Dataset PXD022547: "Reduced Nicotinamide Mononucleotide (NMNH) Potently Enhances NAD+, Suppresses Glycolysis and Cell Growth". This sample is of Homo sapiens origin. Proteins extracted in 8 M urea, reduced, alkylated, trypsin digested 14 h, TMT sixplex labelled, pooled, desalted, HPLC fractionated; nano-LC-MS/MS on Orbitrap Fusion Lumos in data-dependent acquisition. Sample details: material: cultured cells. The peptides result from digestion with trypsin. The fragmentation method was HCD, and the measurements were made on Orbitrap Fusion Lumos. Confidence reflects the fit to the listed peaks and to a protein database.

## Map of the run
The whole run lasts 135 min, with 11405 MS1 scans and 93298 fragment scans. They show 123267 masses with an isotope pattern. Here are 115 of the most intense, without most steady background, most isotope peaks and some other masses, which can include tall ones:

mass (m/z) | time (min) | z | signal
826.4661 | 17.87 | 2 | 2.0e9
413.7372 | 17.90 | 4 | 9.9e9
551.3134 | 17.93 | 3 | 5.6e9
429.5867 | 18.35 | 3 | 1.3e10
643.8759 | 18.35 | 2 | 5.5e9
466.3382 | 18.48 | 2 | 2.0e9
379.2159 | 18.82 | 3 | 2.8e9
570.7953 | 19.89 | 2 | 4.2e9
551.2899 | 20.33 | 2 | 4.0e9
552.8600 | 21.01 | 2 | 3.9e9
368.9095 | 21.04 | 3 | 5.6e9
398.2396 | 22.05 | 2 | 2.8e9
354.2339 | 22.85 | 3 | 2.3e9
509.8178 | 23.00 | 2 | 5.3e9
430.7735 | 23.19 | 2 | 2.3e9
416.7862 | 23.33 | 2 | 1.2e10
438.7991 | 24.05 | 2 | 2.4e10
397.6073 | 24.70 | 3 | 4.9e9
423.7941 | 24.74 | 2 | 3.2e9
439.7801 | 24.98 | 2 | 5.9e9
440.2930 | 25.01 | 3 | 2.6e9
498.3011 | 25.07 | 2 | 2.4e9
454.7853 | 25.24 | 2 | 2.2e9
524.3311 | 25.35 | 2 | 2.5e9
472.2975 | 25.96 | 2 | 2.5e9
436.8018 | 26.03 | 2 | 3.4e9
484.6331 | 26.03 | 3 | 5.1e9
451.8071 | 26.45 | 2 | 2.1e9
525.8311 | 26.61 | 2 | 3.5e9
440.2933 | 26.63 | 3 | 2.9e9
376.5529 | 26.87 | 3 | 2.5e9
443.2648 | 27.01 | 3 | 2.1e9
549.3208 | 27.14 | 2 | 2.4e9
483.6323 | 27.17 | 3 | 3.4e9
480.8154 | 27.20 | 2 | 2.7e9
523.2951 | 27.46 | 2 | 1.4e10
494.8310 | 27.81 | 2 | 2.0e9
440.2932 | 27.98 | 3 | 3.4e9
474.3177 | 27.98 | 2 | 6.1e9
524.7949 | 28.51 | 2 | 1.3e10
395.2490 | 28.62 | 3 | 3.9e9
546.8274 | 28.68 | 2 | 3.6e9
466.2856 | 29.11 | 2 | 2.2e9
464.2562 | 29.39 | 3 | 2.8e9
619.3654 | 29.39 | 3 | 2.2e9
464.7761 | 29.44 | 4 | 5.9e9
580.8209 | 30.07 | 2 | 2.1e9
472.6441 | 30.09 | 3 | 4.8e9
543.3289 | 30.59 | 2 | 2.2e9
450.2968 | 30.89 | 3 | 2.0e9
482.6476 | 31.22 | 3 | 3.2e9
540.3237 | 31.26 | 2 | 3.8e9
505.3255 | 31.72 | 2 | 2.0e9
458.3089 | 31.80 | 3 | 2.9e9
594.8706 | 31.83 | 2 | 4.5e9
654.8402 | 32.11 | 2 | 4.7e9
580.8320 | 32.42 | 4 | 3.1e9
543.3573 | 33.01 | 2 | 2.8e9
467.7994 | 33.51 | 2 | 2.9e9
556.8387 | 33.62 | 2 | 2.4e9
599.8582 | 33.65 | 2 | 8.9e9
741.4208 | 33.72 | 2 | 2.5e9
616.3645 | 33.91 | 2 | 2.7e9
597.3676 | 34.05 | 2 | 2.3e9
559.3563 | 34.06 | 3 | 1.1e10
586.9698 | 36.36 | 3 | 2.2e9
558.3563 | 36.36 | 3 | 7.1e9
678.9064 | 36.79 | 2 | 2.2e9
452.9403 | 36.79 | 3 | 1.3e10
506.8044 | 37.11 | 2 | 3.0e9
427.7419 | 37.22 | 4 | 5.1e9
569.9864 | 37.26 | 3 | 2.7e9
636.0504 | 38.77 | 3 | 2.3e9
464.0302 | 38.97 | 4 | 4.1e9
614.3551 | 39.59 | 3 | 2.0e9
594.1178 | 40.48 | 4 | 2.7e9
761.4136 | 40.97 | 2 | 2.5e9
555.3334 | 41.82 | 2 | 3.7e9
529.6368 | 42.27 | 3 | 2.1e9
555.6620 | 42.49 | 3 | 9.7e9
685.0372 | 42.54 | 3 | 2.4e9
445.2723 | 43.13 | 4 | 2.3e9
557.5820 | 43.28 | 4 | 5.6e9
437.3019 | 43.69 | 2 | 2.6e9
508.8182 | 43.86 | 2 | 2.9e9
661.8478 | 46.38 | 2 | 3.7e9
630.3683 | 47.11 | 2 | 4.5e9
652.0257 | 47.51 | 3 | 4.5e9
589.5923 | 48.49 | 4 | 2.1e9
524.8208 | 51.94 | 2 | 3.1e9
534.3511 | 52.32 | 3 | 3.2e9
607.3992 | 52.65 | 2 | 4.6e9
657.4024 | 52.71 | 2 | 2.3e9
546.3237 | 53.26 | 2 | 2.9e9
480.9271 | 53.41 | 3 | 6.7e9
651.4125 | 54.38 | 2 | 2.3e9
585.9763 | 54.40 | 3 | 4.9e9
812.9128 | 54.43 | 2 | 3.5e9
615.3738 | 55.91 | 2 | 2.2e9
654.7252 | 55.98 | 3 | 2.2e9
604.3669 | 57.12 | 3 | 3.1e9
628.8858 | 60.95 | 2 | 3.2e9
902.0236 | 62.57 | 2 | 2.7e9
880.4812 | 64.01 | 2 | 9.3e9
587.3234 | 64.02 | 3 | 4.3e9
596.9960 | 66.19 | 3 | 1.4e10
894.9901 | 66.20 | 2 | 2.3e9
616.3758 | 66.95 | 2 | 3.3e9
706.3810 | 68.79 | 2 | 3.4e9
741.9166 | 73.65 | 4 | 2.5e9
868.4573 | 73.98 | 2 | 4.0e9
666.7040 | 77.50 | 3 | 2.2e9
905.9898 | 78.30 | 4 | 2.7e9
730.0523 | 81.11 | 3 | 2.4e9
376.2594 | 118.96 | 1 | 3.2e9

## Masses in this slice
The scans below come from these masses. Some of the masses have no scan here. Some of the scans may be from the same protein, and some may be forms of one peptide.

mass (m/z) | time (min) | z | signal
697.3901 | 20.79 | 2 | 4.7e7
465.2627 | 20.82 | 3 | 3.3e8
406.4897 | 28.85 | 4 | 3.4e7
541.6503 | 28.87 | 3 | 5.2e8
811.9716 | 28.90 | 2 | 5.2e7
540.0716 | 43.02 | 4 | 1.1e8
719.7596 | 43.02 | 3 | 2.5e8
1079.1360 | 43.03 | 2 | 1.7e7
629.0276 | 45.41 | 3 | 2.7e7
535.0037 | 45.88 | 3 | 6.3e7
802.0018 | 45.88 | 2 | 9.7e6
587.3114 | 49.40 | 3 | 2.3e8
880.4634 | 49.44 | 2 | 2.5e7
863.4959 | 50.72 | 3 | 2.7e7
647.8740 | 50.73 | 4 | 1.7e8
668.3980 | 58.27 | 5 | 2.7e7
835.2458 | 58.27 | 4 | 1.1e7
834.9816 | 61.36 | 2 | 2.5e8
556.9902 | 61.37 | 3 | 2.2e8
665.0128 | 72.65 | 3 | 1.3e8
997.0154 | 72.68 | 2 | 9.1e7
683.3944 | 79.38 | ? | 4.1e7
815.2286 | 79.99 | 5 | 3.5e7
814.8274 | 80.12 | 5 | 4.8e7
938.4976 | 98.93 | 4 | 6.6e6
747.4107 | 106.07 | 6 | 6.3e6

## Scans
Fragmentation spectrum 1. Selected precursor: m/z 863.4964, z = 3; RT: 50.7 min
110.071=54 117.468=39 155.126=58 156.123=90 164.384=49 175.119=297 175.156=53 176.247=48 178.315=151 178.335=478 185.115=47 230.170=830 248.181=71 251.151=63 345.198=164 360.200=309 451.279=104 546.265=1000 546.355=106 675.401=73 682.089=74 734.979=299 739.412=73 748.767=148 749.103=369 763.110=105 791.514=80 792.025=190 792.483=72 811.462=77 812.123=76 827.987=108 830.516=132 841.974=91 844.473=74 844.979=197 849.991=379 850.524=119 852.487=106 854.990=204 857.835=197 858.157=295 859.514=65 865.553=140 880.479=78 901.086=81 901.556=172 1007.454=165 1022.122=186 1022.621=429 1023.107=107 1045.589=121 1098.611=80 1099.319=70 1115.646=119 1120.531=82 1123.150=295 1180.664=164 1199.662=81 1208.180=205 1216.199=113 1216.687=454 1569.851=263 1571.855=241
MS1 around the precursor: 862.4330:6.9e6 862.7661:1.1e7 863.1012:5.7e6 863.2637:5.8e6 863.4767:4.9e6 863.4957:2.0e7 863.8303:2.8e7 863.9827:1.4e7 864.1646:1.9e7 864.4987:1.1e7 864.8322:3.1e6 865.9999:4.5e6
Top candidate: (+229.16)-DAGK(+229.16)APLK(+229.16)IFAQDGEGQR [0.99]
Interpreted peaks:
y5: 546.27
intact tag: 230.17
b13 2+ M+1: 1022.62
y17 3+ M+1: 749.10
y3: 360.20
b8 2+: 734.98
y1: 175.12
precursor-NH3 3+: 857.84
b13 2+: 1022.12
b5: 901.56
y9: 1007.45
b1: 345.20
y17 3+: 748.77
b4: 830.52
b5 2+: 451.28
y10: 1120.53
b9 2+: 791.51
y13 2+: 844.47
y11 2+: 739.41

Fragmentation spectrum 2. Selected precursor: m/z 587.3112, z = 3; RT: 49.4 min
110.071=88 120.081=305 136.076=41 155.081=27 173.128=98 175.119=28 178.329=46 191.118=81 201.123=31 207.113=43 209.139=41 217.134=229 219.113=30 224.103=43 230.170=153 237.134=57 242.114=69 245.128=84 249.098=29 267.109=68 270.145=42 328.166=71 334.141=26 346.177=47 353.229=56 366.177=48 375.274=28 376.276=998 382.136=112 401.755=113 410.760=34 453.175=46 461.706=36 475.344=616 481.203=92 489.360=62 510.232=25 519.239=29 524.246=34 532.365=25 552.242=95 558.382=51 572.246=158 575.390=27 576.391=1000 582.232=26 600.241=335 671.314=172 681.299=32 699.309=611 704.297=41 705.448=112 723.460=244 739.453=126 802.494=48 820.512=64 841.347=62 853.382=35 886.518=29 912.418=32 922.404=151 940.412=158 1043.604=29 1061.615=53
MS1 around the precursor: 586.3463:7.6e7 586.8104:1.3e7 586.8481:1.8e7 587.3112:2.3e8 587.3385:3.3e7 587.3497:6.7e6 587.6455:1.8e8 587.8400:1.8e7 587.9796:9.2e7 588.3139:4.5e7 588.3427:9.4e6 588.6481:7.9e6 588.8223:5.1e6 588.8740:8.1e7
Top candidate: FADEHVPGSPFTVK(+229.16) [0.99]
Interpreted peaks:
y3: 576.39
y1: 376.28
y2: 475.34
b6: 699.31
b5: 600.24
imm(F): 120.08
y4: 723.46
PF-CO internal: 217.13
a6: 671.31
a5: 572.25
b9: 940.41
intact tag: 230.17
b9-H2O: 922.40
y5-H2O 2+: 401.76
y4-H2O: 705.45
DEH internal: 382.14
TV-CO internal: 173.13
DEHV internal: 481.20
imm(H): 110.07
PF internal: 245.13
a2: 191.12
PFT-H2O internal: 328.17
PGS internal: 242.11
EH internal: 267.11
y5: 820.51
HV internal: 237.13
y4-H2O 2+: 353.23
y8: 1061.62
y3-H2O: 558.38
EHV internal: 366.18
PFT internal: 346.18
ADEH internal: 453.18
PGS-H2O internal: 224.10
HV-CO internal: 209.14
b9-H2O 2+: 461.71
b8: 853.38
y5 2+: 410.76
b6-H2O: 681.30
a9: 912.42
TV internal: 201.12
b2: 219.11
y8-H2O: 1043.60
b10 2+: 519.24
EH-H2O internal: 249.10
PG internal: 155.08
b3: 334.14
b5-H2O: 582.23
b10-H2O 2+: 510.23

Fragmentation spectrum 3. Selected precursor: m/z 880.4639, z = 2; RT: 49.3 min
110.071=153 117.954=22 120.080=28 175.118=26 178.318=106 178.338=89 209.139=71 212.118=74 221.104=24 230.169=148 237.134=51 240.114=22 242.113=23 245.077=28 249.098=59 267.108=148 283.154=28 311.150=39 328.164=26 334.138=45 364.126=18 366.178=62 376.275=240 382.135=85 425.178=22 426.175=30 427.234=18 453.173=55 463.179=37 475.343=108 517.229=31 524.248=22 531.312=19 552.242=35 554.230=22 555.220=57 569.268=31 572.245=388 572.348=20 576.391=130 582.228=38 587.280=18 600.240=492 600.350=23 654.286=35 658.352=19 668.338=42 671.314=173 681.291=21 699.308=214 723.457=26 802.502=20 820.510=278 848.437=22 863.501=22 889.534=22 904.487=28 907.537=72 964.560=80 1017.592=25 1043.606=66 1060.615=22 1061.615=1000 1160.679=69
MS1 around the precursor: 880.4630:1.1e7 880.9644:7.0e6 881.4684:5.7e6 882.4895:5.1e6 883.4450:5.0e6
The same neutral mass as scan 2, in a different charge state and at about the same time. Shared peaks include that scan's b5, b6, y1, y2, y3, y4, y5 and y8.
Top candidate: FADEHVPGSPFTVK(+229.16) [0.99]
Interpreted peaks:
y8: 1061.62
b5: 600.24
a5: 572.25
y5: 820.51
y1: 376.28
b6: 699.31
a6: 671.31
imm(H): 110.07
EH internal: 267.11
intact tag: 230.17
y3: 576.39
y2: 475.34
DEH internal: 382.14
y7: 964.56
y6: 907.54
HV-CO internal: 209.14
y9: 1160.68
y8-H2O: 1043.61
EHV internal: 366.18
EH-H2O internal: 249.10
ADEH internal: 453.17
HV internal: 237.13
b3: 334.14
b5-H2O: 582.23
b4: 463.18
DE internal: 245.08
imm(F): 120.08
y4: 723.46
PGS internal: 242.11
y6-H2O: 889.53
b6-H2O: 681.29
y5-H2O: 802.50
y8 2+: 531.31
DEH-H2O internal: 364.13
PGSPFT internal: 587.28

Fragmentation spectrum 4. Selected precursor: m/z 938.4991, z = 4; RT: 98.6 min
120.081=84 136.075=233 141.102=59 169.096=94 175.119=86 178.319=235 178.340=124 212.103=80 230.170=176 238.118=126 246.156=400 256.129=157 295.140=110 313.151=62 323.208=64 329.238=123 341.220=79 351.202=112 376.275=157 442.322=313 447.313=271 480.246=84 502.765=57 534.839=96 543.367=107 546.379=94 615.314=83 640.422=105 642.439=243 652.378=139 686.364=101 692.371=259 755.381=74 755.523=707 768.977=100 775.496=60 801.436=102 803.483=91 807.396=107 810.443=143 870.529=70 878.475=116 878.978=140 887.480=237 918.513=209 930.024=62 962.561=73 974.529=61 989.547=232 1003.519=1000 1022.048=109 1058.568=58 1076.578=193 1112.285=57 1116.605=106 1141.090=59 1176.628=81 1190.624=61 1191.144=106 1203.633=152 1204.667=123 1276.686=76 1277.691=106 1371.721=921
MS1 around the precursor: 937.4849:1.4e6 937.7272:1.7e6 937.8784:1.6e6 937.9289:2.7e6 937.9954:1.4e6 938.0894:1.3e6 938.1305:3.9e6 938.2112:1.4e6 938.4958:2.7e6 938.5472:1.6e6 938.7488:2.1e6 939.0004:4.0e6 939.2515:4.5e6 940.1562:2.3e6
Top candidate: VLPTYDASK(+229.16)VTASGPGLSSYGVPASLPVDFAIDAR [0.90]
Interpreted peaks:
y9: 1003.52
y13: 1371.72
y2: 246.16
y6: 692.37
b16 2+: 887.48
imm(Y): 136.08
intact tag: 230.17
PAS internal: 256.13
y11: 1203.63
b14 2+: 810.44
b16-H2O 2+ M+1: 878.98
b10 2+: 652.38
PAS-H2O internal: 238.12
b9: 1204.67
b16-H2O 2+: 878.48
b19-H2O 2+: 1022.05
y7: 807.40
y10: 1116.61
b14-H2O 2+: 801.44
y13 2+: 686.36
PA internal: 169.10
y1: 175.12
imm(F): 120.08
GPG internal: 212.10
ASGP internal: 313.15
b22 2+: 1190.62
b21 2+: 1141.09
PA-CO internal: 141.10

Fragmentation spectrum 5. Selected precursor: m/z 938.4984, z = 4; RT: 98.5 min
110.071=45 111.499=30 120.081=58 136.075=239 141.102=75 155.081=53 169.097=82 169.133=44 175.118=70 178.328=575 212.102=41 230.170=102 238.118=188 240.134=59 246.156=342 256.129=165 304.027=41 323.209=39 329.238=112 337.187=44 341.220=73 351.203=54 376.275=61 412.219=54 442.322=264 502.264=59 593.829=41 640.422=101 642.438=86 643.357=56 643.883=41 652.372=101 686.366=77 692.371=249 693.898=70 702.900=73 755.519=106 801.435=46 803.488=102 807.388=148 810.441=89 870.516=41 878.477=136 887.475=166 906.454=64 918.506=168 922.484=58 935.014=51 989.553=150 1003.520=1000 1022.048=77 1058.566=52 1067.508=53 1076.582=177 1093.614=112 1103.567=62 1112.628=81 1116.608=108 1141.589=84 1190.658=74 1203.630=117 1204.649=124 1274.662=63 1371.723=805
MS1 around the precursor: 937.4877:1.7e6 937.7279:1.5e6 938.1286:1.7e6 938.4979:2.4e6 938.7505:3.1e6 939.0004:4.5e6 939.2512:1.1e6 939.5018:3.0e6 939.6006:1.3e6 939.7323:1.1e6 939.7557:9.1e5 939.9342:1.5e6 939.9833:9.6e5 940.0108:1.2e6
The same precursor as scan 4 and at about the same time. Recurring here: that scan's y2, y6, y7, y9, y10, y11, y13 and y13 2+.
Top candidate: VLPTYDASK(+229.16)VTASGPGLSSYGVPASLPVDFAIDAR [0.90]
Interpreted peaks:
y9: 1003.52
y13: 1371.72
y2: 246.16
y6: 692.37
imm(Y): 136.08
PAS-H2O internal: 238.12
b16 2+: 887.48
PAS internal: 256.13
y7: 807.39
b16-H2O 2+: 878.48
y11: 1203.63
y10: 1116.61
intact tag: 230.17
b10 2+: 652.37
b14 2+: 810.44
PA internal: 169.10
b19-H2O 2+: 1022.05
y13 2+: 686.37
PA-CO internal: 141.10
b11 2+: 702.90
b11-H2O 2+: 693.90
y1: 175.12
y8: 906.45
y12: 1274.66
b20-H2O 2+: 1103.57
y9 2+: 502.26
imm(F): 120.08
GP internal: 155.08
b17-H2O 2+: 935.01
b14-H2O 2+: 801.44
GPG internal: 212.10
b9-H2O 2+: 593.83

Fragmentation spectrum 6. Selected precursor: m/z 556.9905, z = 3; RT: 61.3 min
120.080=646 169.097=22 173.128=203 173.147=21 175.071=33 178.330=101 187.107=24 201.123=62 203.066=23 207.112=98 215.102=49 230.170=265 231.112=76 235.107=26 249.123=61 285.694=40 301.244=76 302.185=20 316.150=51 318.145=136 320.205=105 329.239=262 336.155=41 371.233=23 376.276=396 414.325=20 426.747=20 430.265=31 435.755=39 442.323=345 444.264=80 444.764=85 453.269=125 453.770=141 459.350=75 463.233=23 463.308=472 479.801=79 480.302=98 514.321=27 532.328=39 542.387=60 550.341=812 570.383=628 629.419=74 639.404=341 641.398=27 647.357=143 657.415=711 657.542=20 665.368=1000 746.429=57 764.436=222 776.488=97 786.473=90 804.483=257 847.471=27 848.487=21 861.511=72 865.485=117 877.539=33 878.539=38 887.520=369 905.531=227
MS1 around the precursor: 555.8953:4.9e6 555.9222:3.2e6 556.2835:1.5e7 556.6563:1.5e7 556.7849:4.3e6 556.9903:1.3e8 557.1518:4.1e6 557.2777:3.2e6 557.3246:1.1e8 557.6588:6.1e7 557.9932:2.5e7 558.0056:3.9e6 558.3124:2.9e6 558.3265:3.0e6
Top candidate: (+229.16)-VLQSFTVDSSK(+229.16) [0.99]
Interpreted peaks:
y4: 665.37
y3: 550.34
b4: 657.42
imm(F): 120.08
b3: 570.38
y2: 463.31
y1: 376.28
b6-H2O: 887.52
b2: 442.32
b4-H2O: 639.40
intact tag: 230.17
b1: 329.24
b5: 804.48
b6: 905.53
y5: 764.44
TV-CO internal: 173.13
y4-H2O: 647.36
SFT-H2O internal: 318.15
y6: 865.49
SF-CO internal: 207.11
a5: 776.49
b5-H2O: 786.47
FT-H2O internal: 231.11
a1: 301.24
a4: 629.42
TV internal: 201.12
FT internal: 249.12
a3: 542.39
y5-H2O: 746.43
TVD internal: 316.15
VD internal: 215.10
SFT internal: 336.16
y3-H2O: 532.33
SS internal: 175.07
a6: 877.54
y6-H2O: 847.47
SF internal: 235.11
VD-CO internal: 187.11
DS internal: 203.07
a2: 414.33

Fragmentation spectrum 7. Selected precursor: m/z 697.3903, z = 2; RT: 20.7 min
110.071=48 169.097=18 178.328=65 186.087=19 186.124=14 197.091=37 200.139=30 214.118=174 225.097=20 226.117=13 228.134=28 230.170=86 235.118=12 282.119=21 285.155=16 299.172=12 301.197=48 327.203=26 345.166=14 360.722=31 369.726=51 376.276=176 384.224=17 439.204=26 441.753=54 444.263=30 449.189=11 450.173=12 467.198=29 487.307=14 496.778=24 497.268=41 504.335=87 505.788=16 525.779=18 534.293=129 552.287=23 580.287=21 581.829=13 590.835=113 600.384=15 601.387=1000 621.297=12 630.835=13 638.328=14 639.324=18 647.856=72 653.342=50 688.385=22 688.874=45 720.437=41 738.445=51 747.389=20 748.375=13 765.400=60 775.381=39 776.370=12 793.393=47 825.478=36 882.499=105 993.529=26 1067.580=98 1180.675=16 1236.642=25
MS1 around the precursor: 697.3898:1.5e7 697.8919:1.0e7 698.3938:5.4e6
Top candidate: VNIGQGSHPQK(+229.16) [0.99]
Interpreted peaks:
y3: 601.39
y1: 376.28
b2: 214.12
y8 2+: 534.29
y9 2+: 590.84
y6: 882.50
y8: 1067.58
y2: 504.34
intact tag: 230.17
y10 2+: 647.86
a8: 765.40
y6 2+: 441.75
y4: 738.45
imm(H): 110.07
b8: 793.39
precursor-NH3 2+: 688.87
y4-H2O: 720.44
y7-NH3 2+: 497.27
b8-H2O: 775.38
b2-NH3: 197.09
y5: 825.48
NI-CO internal: 200.14
NI internal: 228.13
y7-NH3: 993.53
b3: 327.20
y7-H2O 2+: 496.78
precursor-H2O 2+: 688.39
GSH internal: 282.12
SH internal: 225.10
GQ internal: 186.09
y8-NH3 2+: 525.78
b4: 384.22
NIG internal: 285.16
y7 2+: 505.79
y2-NH3: 487.31
a2: 186.12
b7-H2O: 638.33
PQ internal: 226.12
y9-H2O 2+: 581.83
HP internal: 235.12
b8-NH3: 776.37
IGQ internal: 299.17

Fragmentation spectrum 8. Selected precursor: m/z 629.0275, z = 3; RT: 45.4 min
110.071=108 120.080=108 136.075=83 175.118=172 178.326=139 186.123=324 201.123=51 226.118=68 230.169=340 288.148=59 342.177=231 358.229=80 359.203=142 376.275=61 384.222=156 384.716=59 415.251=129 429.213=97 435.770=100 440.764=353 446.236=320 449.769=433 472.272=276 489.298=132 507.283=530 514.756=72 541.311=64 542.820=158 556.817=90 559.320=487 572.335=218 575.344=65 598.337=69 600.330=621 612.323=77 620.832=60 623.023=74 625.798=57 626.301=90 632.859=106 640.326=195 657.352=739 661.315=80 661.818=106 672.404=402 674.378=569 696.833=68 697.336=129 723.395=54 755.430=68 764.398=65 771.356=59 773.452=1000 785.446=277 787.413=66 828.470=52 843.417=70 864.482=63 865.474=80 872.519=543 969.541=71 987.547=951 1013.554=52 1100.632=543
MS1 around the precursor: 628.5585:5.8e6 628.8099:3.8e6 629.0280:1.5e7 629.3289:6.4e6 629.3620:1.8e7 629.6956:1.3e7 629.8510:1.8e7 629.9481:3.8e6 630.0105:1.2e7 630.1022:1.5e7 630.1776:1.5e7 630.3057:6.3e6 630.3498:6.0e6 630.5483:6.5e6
Top candidate: GAGGQGK(+229.16)LDVTILSPSR [0.99]
Interpreted peaks:
y7: 773.45
y9: 987.55
y10: 1100.63
y8: 872.52
b9 2+: 507.28
y5: 559.32
b8 2+: 449.77
y6: 672.40
b8-H2O 2+: 440.76
intact tag: 230.17
y4: 446.24
b7: 785.45
y3-NH3: 342.18
y1: 175.12
b7-H2O 2+: 384.22
y3: 359.20
y4-NH3: 429.21
b10 2+: 556.82
precursor-H2O 3+: 623.02
y9-H2O: 969.54
b11-H2O 2+: 598.34
y5-H2O: 541.31
b7-NH3 2+: 384.72
b9: 1013.55
VT internal: 201.12

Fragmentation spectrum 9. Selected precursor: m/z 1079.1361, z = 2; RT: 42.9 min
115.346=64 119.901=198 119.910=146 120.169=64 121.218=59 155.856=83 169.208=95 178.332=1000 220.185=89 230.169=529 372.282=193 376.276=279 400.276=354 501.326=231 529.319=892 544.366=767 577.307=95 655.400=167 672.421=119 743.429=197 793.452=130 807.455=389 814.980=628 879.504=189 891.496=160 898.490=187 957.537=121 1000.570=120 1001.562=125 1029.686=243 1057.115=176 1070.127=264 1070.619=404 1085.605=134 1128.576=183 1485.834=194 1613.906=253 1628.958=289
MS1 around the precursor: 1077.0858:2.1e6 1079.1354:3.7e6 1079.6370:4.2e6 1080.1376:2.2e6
Top candidate: (+229.16)-GIEPTGNMVK(+229.16)QPAK(+229.16) [0.99]
Interpreted peaks:
b3: 529.32
y3: 544.37
y11 2+: 814.98
intact tag: 230.17
precursor-NH3 2+: 1070.62
b11 2+: 807.46
b2: 400.28
y11: 1628.96
y1: 376.28
precursor-H2O 2+: 1070.13
b11: 1613.91
y5: 1029.69
a3: 501.33
b10 2+: 743.43
b10: 1485.83
a2: 372.28
y12 2+: 879.50
b7: 898.49
y4-NH3: 655.40
b13 2+: 891.50
y4: 672.42

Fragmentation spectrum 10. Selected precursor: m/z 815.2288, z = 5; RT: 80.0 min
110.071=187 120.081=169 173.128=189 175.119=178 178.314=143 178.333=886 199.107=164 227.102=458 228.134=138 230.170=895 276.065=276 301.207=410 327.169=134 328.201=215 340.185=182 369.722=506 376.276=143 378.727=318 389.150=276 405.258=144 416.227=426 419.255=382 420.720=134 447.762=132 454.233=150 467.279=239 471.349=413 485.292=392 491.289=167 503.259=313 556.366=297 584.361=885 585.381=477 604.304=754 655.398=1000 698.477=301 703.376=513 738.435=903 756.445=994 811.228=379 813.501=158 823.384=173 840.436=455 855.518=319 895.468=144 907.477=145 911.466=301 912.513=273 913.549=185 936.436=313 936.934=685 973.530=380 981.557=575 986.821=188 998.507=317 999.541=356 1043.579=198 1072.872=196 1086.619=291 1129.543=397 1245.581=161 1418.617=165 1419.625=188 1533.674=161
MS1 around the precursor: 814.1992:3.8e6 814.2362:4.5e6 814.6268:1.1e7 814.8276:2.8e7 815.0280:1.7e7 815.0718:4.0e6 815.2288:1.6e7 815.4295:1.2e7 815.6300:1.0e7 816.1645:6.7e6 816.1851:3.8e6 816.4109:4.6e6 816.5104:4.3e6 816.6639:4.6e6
Top candidate: (+229.16)-APSVATVGSIC(+57.02)DLNLK(+229.16)IPEINSSDMSAHVTSPSGR picked at isotope +3 [0.95]
Interpreted peaks:
b5: 655.40
b6: 756.45
b6-H2O: 738.44
intact tag: 230.17
b4: 584.36
y6: 604.30
y18 2+ M+1: 936.93
b9-H2O: 981.56
y7: 703.38
PE internal: 227.10
y8: 840.44
y4: 416.23
LK(+229.16) internal: 471.35
b1: 301.21
y11: 1129.54
b3: 485.29
precursor-NH3 5+: 811.23
b7: 855.52
y10: 998.51
y5: 503.26
y18 2+: 936.44
y9: 911.47
LNLK(+229.16) internal: 698.48
a4: 556.37
C(+57.02)D internal: 276.07
IC(+57.02)D internal: 389.15
b3-H2O: 467.28
y14 M+1: 1419.63
imm(H): 110.07
IPE internal: 340.19
y1: 175.12
y16 2+: 823.38
y14: 1418.62
PE-CO internal: 199.11
PEIN internal: 454.23
LN internal: 228.13
y8 2+: 420.72

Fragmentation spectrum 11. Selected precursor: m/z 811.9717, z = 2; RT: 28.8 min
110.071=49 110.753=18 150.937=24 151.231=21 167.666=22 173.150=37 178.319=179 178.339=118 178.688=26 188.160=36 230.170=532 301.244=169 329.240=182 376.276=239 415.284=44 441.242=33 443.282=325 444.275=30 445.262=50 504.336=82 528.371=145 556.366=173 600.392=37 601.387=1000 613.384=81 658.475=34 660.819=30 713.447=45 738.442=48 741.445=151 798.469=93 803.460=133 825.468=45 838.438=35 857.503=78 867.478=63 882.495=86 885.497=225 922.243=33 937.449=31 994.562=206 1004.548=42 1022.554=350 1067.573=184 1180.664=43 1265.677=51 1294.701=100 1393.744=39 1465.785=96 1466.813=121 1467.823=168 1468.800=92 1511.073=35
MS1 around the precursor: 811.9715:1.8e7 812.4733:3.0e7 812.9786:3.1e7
Compared with scan 7, the neutral mass is about 229.16 Da heavier. Recurring here: that scan's y1, y2, y3, y4, y5, y6 and y8. Shifted by that mass: that scan's b2 to 443.28, b3 to 556.37, b4 to 613.38, b8 to 1022.55.
Top candidate: (+229.16)-VNIGQGSHPQK(+229.16) [0.99]
Interpreted peaks:
y3: 601.39
intact tag: 230.17
b8: 1022.55
b2: 443.28
y1: 376.28
b7: 885.50
a8: 994.56
y8: 1067.57
b1: 329.24
b3: 556.37
a1: 301.24
b5: 741.45
a3: 528.37
precursor-NH3 2+: 803.46
y10: 1294.70
b6: 798.47
y6: 882.50
y2: 504.34
b4: 613.38
a7: 857.50
b7-H2O: 867.48
imm(H): 110.07
y4: 738.44
a5: 713.45
y5: 825.47
a2: 415.28
y9: 1180.66
b8-H2O: 1004.55

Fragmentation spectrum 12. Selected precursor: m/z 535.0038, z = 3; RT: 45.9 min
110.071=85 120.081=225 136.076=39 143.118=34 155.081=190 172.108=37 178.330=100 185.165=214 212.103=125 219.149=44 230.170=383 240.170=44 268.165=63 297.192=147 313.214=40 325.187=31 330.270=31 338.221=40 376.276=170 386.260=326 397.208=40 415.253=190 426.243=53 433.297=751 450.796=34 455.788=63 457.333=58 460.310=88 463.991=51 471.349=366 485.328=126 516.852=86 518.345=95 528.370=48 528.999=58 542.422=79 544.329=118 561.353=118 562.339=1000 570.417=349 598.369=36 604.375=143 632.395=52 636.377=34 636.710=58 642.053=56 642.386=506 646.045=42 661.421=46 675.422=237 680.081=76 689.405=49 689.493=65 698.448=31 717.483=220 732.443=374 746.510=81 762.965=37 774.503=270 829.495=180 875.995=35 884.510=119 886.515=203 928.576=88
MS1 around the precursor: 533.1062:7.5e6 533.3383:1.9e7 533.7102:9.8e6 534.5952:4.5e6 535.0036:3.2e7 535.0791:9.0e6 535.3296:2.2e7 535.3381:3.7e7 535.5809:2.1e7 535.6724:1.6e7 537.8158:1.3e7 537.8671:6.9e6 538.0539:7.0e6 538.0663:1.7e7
Top candidate: IK(+229.16)VFGPGIEGK(+229.16) [0.99]
Interpreted peaks:
y3: 562.34
y2: 433.30
intact tag: 230.17
y5: 732.44
b2: 471.35
b3: 570.42
b5: 774.50
y4: 675.42
imm(F): 120.08
b4: 717.48
y7: 886.52
y6 2+: 415.25
GP internal: 155.08
y6: 829.50
y1: 376.28
GPG internal: 212.10
y3-H2O: 544.33
b7: 928.58
a5: 746.51
a3: 542.42
a4: 689.49
b7-H2O 2+: 455.79
PGI internal: 268.17
precursor-H2O 3+: 529.00
K(+229.16)V internal: 457.33
K(+229.16)VFG internal: 661.42
PGIE internal: 397.21
GPGI internal: 325.19

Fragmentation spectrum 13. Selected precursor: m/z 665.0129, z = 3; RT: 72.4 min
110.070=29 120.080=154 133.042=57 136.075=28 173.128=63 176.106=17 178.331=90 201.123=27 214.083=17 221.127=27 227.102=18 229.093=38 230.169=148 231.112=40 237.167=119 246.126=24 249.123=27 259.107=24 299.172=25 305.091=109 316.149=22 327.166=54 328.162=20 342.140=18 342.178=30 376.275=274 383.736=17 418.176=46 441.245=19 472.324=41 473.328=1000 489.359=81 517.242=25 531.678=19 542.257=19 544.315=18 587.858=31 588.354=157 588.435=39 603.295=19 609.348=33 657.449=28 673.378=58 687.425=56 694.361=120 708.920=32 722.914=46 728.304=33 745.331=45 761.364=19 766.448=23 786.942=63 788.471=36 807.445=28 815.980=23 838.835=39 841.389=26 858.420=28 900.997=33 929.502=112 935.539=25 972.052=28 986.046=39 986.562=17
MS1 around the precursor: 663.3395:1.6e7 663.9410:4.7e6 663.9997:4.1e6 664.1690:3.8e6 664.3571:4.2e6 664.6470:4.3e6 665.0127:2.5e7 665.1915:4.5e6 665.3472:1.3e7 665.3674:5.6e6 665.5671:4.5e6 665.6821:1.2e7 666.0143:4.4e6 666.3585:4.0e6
Top candidate: SGC(+57.02)IVNNLAEFTVDPK(+229.16) [0.99]
Interpreted peaks:
y2: 473.33
y1: 376.28
y3: 588.35
imm(F): 120.08
intact tag: 230.17
y2 2+: 237.17
b3: 305.09
TV-CO internal: 173.13
imm(C(cam)): 133.04
y4: 687.43
b4: 418.18
b7: 745.33
FT-H2O internal: 231.11
NN internal: 229.09
y5: 788.47
b7-NH3: 728.30
NNL internal: 342.18
b8: 858.42
TV internal: 201.12
FT internal: 249.12
FT-CO internal: 221.13
b8-NH3: 841.39
y6: 935.54
b5: 517.24
NLA internal: 299.17
TVD internal: 316.15
VNN internal: 328.16
IVNN internal: 441.25

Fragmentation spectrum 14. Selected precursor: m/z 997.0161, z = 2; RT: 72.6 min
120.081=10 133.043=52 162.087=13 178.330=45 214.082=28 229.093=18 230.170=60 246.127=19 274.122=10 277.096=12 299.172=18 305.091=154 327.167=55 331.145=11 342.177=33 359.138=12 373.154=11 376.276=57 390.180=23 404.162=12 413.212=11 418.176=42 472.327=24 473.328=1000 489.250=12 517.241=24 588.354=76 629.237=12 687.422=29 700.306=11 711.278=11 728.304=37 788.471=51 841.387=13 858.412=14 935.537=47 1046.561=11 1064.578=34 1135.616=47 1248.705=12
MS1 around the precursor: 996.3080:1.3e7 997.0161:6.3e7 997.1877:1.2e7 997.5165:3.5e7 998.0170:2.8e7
Same neutral mass as scan 13, in a different charge state and at about the same time. The peaks in common include scan 13's b5, b8, y1, y2, y3, y4, y5 and y6.
Top candidate: SGC(+57.02)IVNNLAEFTVDPK(+229.16) [0.99]
Interpreted peaks:
y2: 473.33
b3: 305.09
y3: 588.35
intact tag: 230.17
y1: 376.28
imm(C(cam)): 133.04
y5: 788.47
y6: 935.54
y8: 1135.62
b4: 418.18
b7-NH3: 728.30
y7: 1064.58
NNL internal: 342.18
y4: 687.42
b5: 517.24
a4: 390.18
C(+57.02)I-CO internal: 246.13
NLA internal: 299.17
NN internal: 229.09
b8: 858.41
b8-NH3: 841.39
y9: 1248.71
a3: 277.10
a5: 489.25
y7-H2O: 1046.56
GC(+57.02)I internal: 331.15
NNLA internal: 413.21
imm(F): 120.08
C(+57.02)I internal: 274.12

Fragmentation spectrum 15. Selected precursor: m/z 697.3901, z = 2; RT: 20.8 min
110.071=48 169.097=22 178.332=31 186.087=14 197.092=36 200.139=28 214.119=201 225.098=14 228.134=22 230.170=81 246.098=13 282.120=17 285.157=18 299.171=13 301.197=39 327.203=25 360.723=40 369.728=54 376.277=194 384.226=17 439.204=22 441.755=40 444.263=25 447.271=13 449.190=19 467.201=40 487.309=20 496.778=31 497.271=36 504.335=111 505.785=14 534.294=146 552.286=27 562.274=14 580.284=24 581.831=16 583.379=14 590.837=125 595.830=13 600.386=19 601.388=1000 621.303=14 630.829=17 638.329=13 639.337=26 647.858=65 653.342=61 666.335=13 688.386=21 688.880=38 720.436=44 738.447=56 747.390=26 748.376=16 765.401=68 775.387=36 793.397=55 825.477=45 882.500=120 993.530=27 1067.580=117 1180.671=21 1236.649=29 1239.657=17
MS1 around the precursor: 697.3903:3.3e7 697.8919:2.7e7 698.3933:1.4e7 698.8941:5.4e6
The same precursor as scan 7 and at about the same time. Recurring here: that scan's y5, y6, y6 2+, y7 2+, y8, y8 2+, y9 2+ and y10 2+.
Top candidate: VNIGQGSHPQK(+229.16) [0.99]
Interpreted peaks:
y3: 601.39
b2: 214.12
y1: 376.28
y8 2+: 534.29
y9 2+: 590.84
y6: 882.50
y8: 1067.58
y2: 504.34
intact tag: 230.17
a8: 765.40
y10 2+: 647.86
y4: 738.45
b8: 793.40
imm(H): 110.07
y5: 825.48
y4-H2O: 720.44
y6 2+: 441.76
precursor-NH3 2+: 688.88
b8-H2O: 775.39
y7-NH3 2+: 497.27
b2-NH3: 197.09
y7-H2O 2+: 496.78
NI-CO internal: 200.14
y7-NH3: 993.53
b3: 327.20
NI internal: 228.13
precursor-H2O 2+: 688.39
y9: 1180.67
y2-NH3: 487.31
NIG internal: 285.16
GSH internal: 282.12
b4: 384.23
y9-H2O 2+: 581.83
SH internal: 225.10
y7 2+: 505.79
y3-H2O: 583.38
GQ internal: 186.09
IGQ internal: 299.17
b7-H2O: 638.33

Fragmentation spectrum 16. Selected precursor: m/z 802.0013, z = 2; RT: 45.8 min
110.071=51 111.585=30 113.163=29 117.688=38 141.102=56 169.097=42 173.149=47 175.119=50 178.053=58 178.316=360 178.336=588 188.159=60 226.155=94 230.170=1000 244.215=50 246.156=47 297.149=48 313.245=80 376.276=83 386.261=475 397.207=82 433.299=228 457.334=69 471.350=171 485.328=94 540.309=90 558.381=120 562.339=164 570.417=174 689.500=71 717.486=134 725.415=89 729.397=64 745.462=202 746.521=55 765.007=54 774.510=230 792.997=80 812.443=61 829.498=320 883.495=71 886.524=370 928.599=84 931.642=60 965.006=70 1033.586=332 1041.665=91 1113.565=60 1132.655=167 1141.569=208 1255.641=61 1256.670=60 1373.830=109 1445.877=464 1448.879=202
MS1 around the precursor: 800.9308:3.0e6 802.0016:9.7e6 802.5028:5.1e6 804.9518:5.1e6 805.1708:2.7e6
The same neutral mass as scan 12, at another charge and at about the same time. Shared peaks include scan 12's b3, b4, b5, y1, y2, y3, y6 and y7.
Top candidate: IK(+229.16)VFGPGIEGK(+229.16) [0.99]
Interpreted peaks:
intact tag: 230.17
y7: 886.52
y8: 1033.59
y6: 829.50
b5: 774.51
y2: 433.30
y10 2+: 745.46
b3: 570.42
b2: 471.35
y9: 1132.66
y3: 562.34
b4: 717.49
b8: 1041.67
y1: 376.28
PGIE internal: 397.21
precursor-H2O 2+: 793.00

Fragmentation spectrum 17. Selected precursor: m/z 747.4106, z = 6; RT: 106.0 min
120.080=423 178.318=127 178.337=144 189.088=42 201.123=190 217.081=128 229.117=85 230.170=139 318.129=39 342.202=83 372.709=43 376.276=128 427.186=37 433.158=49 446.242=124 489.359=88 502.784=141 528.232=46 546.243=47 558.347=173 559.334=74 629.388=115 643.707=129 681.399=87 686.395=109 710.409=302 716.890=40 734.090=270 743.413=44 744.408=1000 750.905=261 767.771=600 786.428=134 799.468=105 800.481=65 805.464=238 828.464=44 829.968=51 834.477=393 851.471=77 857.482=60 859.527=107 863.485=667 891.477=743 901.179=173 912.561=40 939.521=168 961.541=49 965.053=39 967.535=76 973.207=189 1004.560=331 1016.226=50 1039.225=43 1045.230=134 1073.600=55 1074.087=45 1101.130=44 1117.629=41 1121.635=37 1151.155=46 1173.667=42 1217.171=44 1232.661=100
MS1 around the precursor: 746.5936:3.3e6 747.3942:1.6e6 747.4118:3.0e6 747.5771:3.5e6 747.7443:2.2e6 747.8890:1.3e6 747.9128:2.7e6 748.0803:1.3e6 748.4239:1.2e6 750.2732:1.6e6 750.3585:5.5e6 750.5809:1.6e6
Top candidate: (+229.16)-LGSAADFLLDISETDLSSLTASIK(+229.16)APSGRDEPC(+57.02)LLK(+229.16) picked at isotope +1 [0.99]
Interpreted peaks:
b6: 744.41
b7: 891.48
y20 3+: 863.49
y17 3+: 767.77
imm(F): 120.08
y19 3+: 834.48
b8: 1004.56
y15 3+: 710.41
y16 3+: 734.09
y11 2+: 750.91
y18 3+: 805.46
IS internal: 201.12
y23 3+: 973.21
b4: 558.35
y21 3+: 901.18
y22 3+: 939.52
intact tag: 230.17
y12 2+: 786.43
y25 3+: 1045.23
y13 3+: 643.71
SE internal: 217.08
y1: 376.28
b5: 629.39
y5: 859.53
b10: 1232.66
y2: 489.36
y14 3+: 681.40
LD internal: 229.12
LLD internal: 342.20
y24 3+: 1016.23
SETD internal: 433.16
y17 2+: 1151.16
SE-CO internal: 189.09
y13 2+: 965.05
SET internal: 318.13

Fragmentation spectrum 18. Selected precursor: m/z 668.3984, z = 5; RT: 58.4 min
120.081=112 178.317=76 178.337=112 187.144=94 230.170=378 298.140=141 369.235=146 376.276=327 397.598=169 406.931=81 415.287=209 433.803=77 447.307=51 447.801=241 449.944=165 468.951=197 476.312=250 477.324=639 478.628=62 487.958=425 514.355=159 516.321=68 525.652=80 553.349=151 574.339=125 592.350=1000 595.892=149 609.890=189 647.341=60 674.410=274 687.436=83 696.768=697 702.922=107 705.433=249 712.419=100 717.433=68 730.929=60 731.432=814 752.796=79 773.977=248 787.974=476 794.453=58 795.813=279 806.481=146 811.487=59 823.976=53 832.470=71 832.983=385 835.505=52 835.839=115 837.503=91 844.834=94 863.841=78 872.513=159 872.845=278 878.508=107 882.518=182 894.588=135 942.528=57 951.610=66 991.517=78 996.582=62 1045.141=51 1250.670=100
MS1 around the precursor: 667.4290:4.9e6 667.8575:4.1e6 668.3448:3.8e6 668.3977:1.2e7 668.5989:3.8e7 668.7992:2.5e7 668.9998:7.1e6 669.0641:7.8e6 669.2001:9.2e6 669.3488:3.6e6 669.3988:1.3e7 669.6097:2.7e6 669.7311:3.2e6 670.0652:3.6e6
Top candidate: (+229.16)-VK(+229.16)AHGPGLEGGLVGK(+229.16)PAEFTIDTK(+229.16) [0.99]
Interpreted peaks:
y3: 592.35
b11 2+: 731.43
b15 3+: 696.77
y2: 477.32
b12 2+: 787.97
b11 3+: 487.96
y11 2+: 832.98
intact tag: 230.17
y1: 376.28
b18 3+: 795.81
b9 2+: 674.41
b5 2+: 476.31
y4: 705.43
b4 2+: 447.80
GK(+229.16) internal: 415.29
b10 3+: 468.95
b8 2+: 609.89
y12 2+: 882.52
b9 3+: 449.94
VGK(+229.16) internal: 514.36
b7 2+: 553.35
b7 3+: 369.24
y5: 806.48
PAE internal: 298.14
b4: 894.59
y3-H2O: 574.34
imm(F): 120.08
b20 3+: 878.51
b10 2+: 702.92
y9: 1250.67
b19 3+: 844.83
b13 2+: 837.50
b8 3+: 406.93
b12 3+: 525.65
b17 3+: 752.80
b6-NH3 2+: 516.32
b5: 951.61
y11-H2O 2+: 823.98

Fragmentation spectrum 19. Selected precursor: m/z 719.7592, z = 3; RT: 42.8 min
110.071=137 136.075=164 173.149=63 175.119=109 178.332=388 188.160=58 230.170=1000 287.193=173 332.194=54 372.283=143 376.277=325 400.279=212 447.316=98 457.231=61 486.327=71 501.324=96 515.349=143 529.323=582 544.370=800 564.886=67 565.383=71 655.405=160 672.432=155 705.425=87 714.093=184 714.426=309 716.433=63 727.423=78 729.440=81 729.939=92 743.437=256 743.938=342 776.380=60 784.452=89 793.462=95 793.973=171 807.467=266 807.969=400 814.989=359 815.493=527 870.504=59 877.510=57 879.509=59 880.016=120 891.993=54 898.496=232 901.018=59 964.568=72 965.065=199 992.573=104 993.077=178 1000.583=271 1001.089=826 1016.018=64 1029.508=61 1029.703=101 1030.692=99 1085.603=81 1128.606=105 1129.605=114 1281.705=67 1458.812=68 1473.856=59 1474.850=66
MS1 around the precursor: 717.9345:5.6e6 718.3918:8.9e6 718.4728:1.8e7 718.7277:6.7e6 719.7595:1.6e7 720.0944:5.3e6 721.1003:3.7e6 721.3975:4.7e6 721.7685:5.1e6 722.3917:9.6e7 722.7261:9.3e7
Same neutral mass as scan 9, at another charge and at about the same time. Recurring here: that scan's b10 2+, b11 2+, y1, y3, y4, y5, y11 2+ and y12 2+.
Top candidate: (+229.16)-GIEPTGNMVK(+229.16)QPAK(+229.16) [0.99]
Interpreted peaks:
intact tag: 230.17
y3: 544.37
b3: 529.32
y11 2+ M+1: 815.49
b11 2+ M+1: 807.97
y11 2+: 814.99
b10 2+ M+1: 743.94
y1: 376.28
precursor-NH3 3+ M+1: 714.43
b11 2+: 807.47
b10 2+: 743.44
b7: 898.50
b2: 400.28
precursor-NH3 3+: 714.09
b1: 287.19
y4-NH3: 655.41
y4: 672.43
y5 2+: 515.35
a2: 372.28
y12 2+ M+1: 880.02
b9 M+1: 1129.61
b9: 1128.61
y5: 1029.70
y2: 447.32
a3: 501.32
b6: 784.45
b5: 727.42
y6 2+ M+1: 565.38
y6 2+: 564.89
y12-H2O 2+: 870.50
y12 2+: 879.51

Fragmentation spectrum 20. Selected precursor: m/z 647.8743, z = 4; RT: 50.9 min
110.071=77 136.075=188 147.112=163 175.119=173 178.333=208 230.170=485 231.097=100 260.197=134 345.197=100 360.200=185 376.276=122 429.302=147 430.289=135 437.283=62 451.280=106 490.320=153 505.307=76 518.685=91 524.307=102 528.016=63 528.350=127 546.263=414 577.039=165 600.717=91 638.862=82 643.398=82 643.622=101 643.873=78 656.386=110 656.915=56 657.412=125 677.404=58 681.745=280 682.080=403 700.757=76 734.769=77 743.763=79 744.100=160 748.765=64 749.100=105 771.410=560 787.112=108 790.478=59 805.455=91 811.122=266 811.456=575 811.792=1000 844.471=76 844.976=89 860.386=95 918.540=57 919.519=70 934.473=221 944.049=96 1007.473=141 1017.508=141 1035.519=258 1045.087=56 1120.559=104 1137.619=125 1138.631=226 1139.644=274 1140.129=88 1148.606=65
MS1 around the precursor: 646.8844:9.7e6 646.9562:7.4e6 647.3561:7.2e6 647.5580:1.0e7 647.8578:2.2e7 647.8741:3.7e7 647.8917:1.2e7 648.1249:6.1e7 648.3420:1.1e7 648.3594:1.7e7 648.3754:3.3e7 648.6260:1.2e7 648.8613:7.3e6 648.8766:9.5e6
Same neutral mass as scan 1, in a different charge state and at about the same time. Shared peaks include that scan's b1, b5 2+, y1, y3, y5, y13 2+ and y17 3+.
Top candidate: (+229.16)-DAGK(+229.16)APLK(+229.16)IFAQDGEGQR [0.99]
Interpreted peaks:
intact tag: 230.17
y5: 546.26
b13 3+ M+1: 682.08
b13 3+: 681.75
y3: 360.20
y1: 175.12
b10 3+: 577.04
b15 3+ M+1: 744.10
b8 3+: 490.32
b5 2+: 451.28
y17 3+ M+1: 749.10
precursor-NH3 4+: 643.62
b1: 345.20
y8: 860.39
b11 3+: 600.72
b17 3+: 805.46
y13 2+ M+1: 844.98
b12 3+: 643.40
b15 3+: 743.76
precursor-NH3 4+ M+1: 643.87
b14 3+: 700.76
y13 2+: 844.47
y17 3+: 748.77
b9 3+: 528.02

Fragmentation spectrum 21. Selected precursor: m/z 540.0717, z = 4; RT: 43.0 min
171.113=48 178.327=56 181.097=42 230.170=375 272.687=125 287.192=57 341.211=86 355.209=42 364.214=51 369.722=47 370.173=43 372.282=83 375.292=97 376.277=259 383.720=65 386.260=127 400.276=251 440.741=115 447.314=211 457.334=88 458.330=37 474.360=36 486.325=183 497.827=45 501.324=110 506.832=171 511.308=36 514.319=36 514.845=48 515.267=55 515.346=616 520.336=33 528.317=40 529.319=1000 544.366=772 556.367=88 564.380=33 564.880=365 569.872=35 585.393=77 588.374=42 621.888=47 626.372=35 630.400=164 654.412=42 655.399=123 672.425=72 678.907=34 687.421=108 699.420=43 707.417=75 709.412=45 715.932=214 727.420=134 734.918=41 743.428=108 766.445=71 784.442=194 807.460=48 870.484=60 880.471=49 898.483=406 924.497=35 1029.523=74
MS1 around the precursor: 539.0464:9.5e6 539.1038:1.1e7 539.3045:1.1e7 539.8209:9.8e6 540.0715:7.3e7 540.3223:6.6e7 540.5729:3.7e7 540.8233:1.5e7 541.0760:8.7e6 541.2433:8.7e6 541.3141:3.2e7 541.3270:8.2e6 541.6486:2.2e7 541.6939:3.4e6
The same neutral mass as scan 9, at another charge and at about the same time. Recurring here: scan 9's b2, b3, b7, b10 2+, b11 2+, y1, y3 and y4.
Top candidate: (+229.16)-GIEPTGNMVK(+229.16)QPAK(+229.16) [0.99]
Interpreted peaks:
b3: 529.32
y3: 544.37
y5 2+: 515.35
b7: 898.48
intact tag: 230.17
y6 2+: 564.88
y1: 376.28
b2: 400.28
y9 2+: 715.93
y2: 447.31
b6: 784.44
K(+229.16)Q internal: 486.33
y5-NH3 2+: 506.83
y7 2+: 630.40
b5: 727.42
y3 2+: 272.69
y4-NH3: 655.40
a3: 501.32
b10 2+: 743.43
y8 2+: 687.42
y6-NH3 2+: 556.37
VK(+229.16) internal: 457.33
a2: 372.28
VK(+229.16)Q internal: 585.39
y9-NH3 2+: 707.42
b8: 1029.52
y4: 672.43
a7: 870.48
b1: 287.19
b7-H2O: 880.47
b11 2+: 807.46
y7-NH3 2+: 621.89
b5-H2O: 709.41
PTGN internal: 370.17
a5: 699.42
y4-H2O: 654.41
MVK(+229.16) internal: 588.37
b10-NH3 2+: 734.92
K(+229.16)Q-CO internal: 458.33
y10 3+: 511.31
b4: 626.37
y8-NH3 2+: 678.91

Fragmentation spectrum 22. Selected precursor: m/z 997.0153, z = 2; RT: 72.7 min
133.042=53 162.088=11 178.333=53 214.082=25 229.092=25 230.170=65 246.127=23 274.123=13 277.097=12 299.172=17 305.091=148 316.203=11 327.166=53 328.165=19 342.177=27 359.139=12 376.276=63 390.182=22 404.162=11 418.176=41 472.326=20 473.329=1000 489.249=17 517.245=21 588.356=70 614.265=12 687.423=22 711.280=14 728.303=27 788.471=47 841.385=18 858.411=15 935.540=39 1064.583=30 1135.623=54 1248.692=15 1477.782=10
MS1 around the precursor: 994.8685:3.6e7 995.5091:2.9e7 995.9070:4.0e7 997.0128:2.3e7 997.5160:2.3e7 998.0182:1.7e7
The same neutral mass as scan 13, in a different charge state and at about the same time. The peaks in common include that scan's b5, b8, y1, y2, y3, y4, y5 and y6.
Top candidate: SGC(+57.02)IVNNLAEFTVDPK(+229.16) [0.99]
Interpreted peaks:
y2: 473.33
b3: 305.09
y3: 588.36
intact tag: 230.17
y1: 376.28
y8: 1135.62
imm(C(cam)): 133.04
y5: 788.47
b4: 418.18
y6: 935.54
y7: 1064.58
NNL internal: 342.18
b7-NH3: 728.30
NN internal: 229.09
C(+57.02)I-CO internal: 246.13
a4: 390.18
y4: 687.42
b5: 517.25
b8-NH3: 841.39
a5: 489.25
NLA internal: 299.17
b8: 858.41
C(+57.02)I internal: 274.12
a3: 277.10
b6-NH3: 614.27

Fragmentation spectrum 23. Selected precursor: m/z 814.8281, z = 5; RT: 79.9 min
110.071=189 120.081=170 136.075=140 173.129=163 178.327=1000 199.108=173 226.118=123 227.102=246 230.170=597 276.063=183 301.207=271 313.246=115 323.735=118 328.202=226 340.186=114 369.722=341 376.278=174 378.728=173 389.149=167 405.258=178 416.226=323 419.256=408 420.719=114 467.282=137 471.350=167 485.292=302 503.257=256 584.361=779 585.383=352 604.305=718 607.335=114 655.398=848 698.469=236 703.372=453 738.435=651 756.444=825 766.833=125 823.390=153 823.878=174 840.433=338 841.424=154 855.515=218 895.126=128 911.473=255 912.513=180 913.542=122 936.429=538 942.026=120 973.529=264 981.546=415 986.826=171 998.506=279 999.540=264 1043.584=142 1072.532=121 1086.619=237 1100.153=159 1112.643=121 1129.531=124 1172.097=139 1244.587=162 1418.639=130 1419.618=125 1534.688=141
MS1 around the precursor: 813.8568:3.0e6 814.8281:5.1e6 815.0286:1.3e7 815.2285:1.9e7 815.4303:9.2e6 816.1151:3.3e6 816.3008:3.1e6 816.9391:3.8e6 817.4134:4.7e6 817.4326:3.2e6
Top candidate: (+229.16)-APSVATVGSIC(+57.02)DLNLK(+229.16)IPEINSSDMSAHVTSPSGR picked at isotope +1 [0.95]
Interpreted peaks:
b5: 655.40
b6: 756.44
b4: 584.36
y6: 604.31
b6-H2O: 738.44
intact tag: 230.17
y18 2+: 936.43
y7: 703.37
b9-H2O: 981.55
y8: 840.43
y4: 416.23
b3: 485.29
y10: 998.51
b1: 301.21
y5: 503.26
y9: 911.47
PE internal: 227.10
b7: 855.52
imm(H): 110.07
C(+57.02)D internal: 276.06
PE-CO internal: 199.11
IC(+57.02)D internal: 389.15
LK(+229.16) internal: 471.35
y12: 1244.59
y16 2+: 823.39
b3-H2O: 467.28
y14: 1418.64
y15 2+: 766.83
y11: 1129.53
b10: 1112.64
y8 2+: 420.72
IPE internal: 340.19

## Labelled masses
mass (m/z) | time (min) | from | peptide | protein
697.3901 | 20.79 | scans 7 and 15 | VNIGQGSHPQK(+229.16) | FLNB
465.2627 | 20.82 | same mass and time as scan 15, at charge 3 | VNIGQGSHPQK(+229.16) | FLNB
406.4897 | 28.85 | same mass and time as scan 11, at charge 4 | (+229.16)-VNIGQGSHPQK(+229.16) | FLNB
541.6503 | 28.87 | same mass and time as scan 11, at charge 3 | (+229.16)-VNIGQGSHPQK(+229.16) | FLNB
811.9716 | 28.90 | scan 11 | (+229.16)-VNIGQGSHPQK(+229.16) | FLNB
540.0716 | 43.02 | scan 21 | (+229.16)-GIEPTGNMVK(+229.16)QPAK(+229.16) | FLNB
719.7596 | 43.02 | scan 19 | (+229.16)-GIEPTGNMVK(+229.16)QPAK(+229.16) | FLNB
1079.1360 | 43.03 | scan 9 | (+229.16)-GIEPTGNMVK(+229.16)QPAK(+229.16) | FLNB
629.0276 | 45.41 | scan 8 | GAGGQGK(+229.16)LDVTILSPSR | FLNB
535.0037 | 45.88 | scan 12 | IK(+229.16)VFGPGIEGK(+229.16) | FLNB
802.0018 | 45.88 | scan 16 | IK(+229.16)VFGPGIEGK(+229.16) | FLNB
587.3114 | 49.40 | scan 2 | FADEHVPGSPFTVK(+229.16) | FLNB
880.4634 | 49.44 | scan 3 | FADEHVPGSPFTVK(+229.16) | FLNB
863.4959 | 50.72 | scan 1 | (+229.16)-DAGK(+229.16)APLK(+229.16)IFAQDGEGQR | FLNB
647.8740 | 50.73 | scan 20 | (+229.16)-DAGK(+229.16)APLK(+229.16)IFAQDGEGQR | FLNB
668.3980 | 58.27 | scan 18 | (+229.16)-VK(+229.16)AHGPGLEGGLVGK(+229.16)PAEFTIDTK(+229.16) | FLNB
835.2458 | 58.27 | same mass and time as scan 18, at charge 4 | (+229.16)-VK(+229.16)AHGPGLEGGLVGK(+229.16)PAEFTIDTK(+229.16) | FLNB
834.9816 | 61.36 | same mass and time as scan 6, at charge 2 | (+229.16)-VLQSFTVDSSK(+229.16) | FLNB
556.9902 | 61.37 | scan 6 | (+229.16)-VLQSFTVDSSK(+229.16) | FLNB
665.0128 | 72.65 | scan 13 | SGC(+57.02)IVNNLAEFTVDPK(+229.16) | FLNB
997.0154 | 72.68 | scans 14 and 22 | SGC(+57.02)IVNNLAEFTVDPK(+229.16) | FLNB
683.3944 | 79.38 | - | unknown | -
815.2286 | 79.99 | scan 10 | (+229.16)-APSVATVGSIC(+57.02)DLNLK(+229.16)IPEINSSDMSAHVTSPSGR picked at isotope +3 | FLNB
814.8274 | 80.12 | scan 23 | (+229.16)-APSVATVGSIC(+57.02)DLNLK(+229.16)IPEINSSDMSAHVTSPSGR picked at isotope +1 | FLNB
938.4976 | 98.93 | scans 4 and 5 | VLPTYDASK(+229.16)VTASGPGLSSYGVPASLPVDFAIDAR | FLNB
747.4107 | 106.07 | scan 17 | (+229.16)-LGSAADFLLDISETDLSSLTASIK(+229.16)APSGRDEPC(+57.02)LLK(+229.16) picked at isotope +1 | FLNB

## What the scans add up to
- Scans 1, 2, 3, 4, 5, 6, 7, 8, 9, 10, 11, 12, 13, 14, 15, 16, 17, 18, 19, 20, 21, 22 and 23: 12 peptides of Filamin-B (FLNB, O75369). These scans cover residues 263-276, 658-691, 734-744, 970-986, 1043-1066, 1231-1241, 1439-1449, 1511-1545, 1920-1955, 2075-2088 and 2105-2139 of its 2602 residues.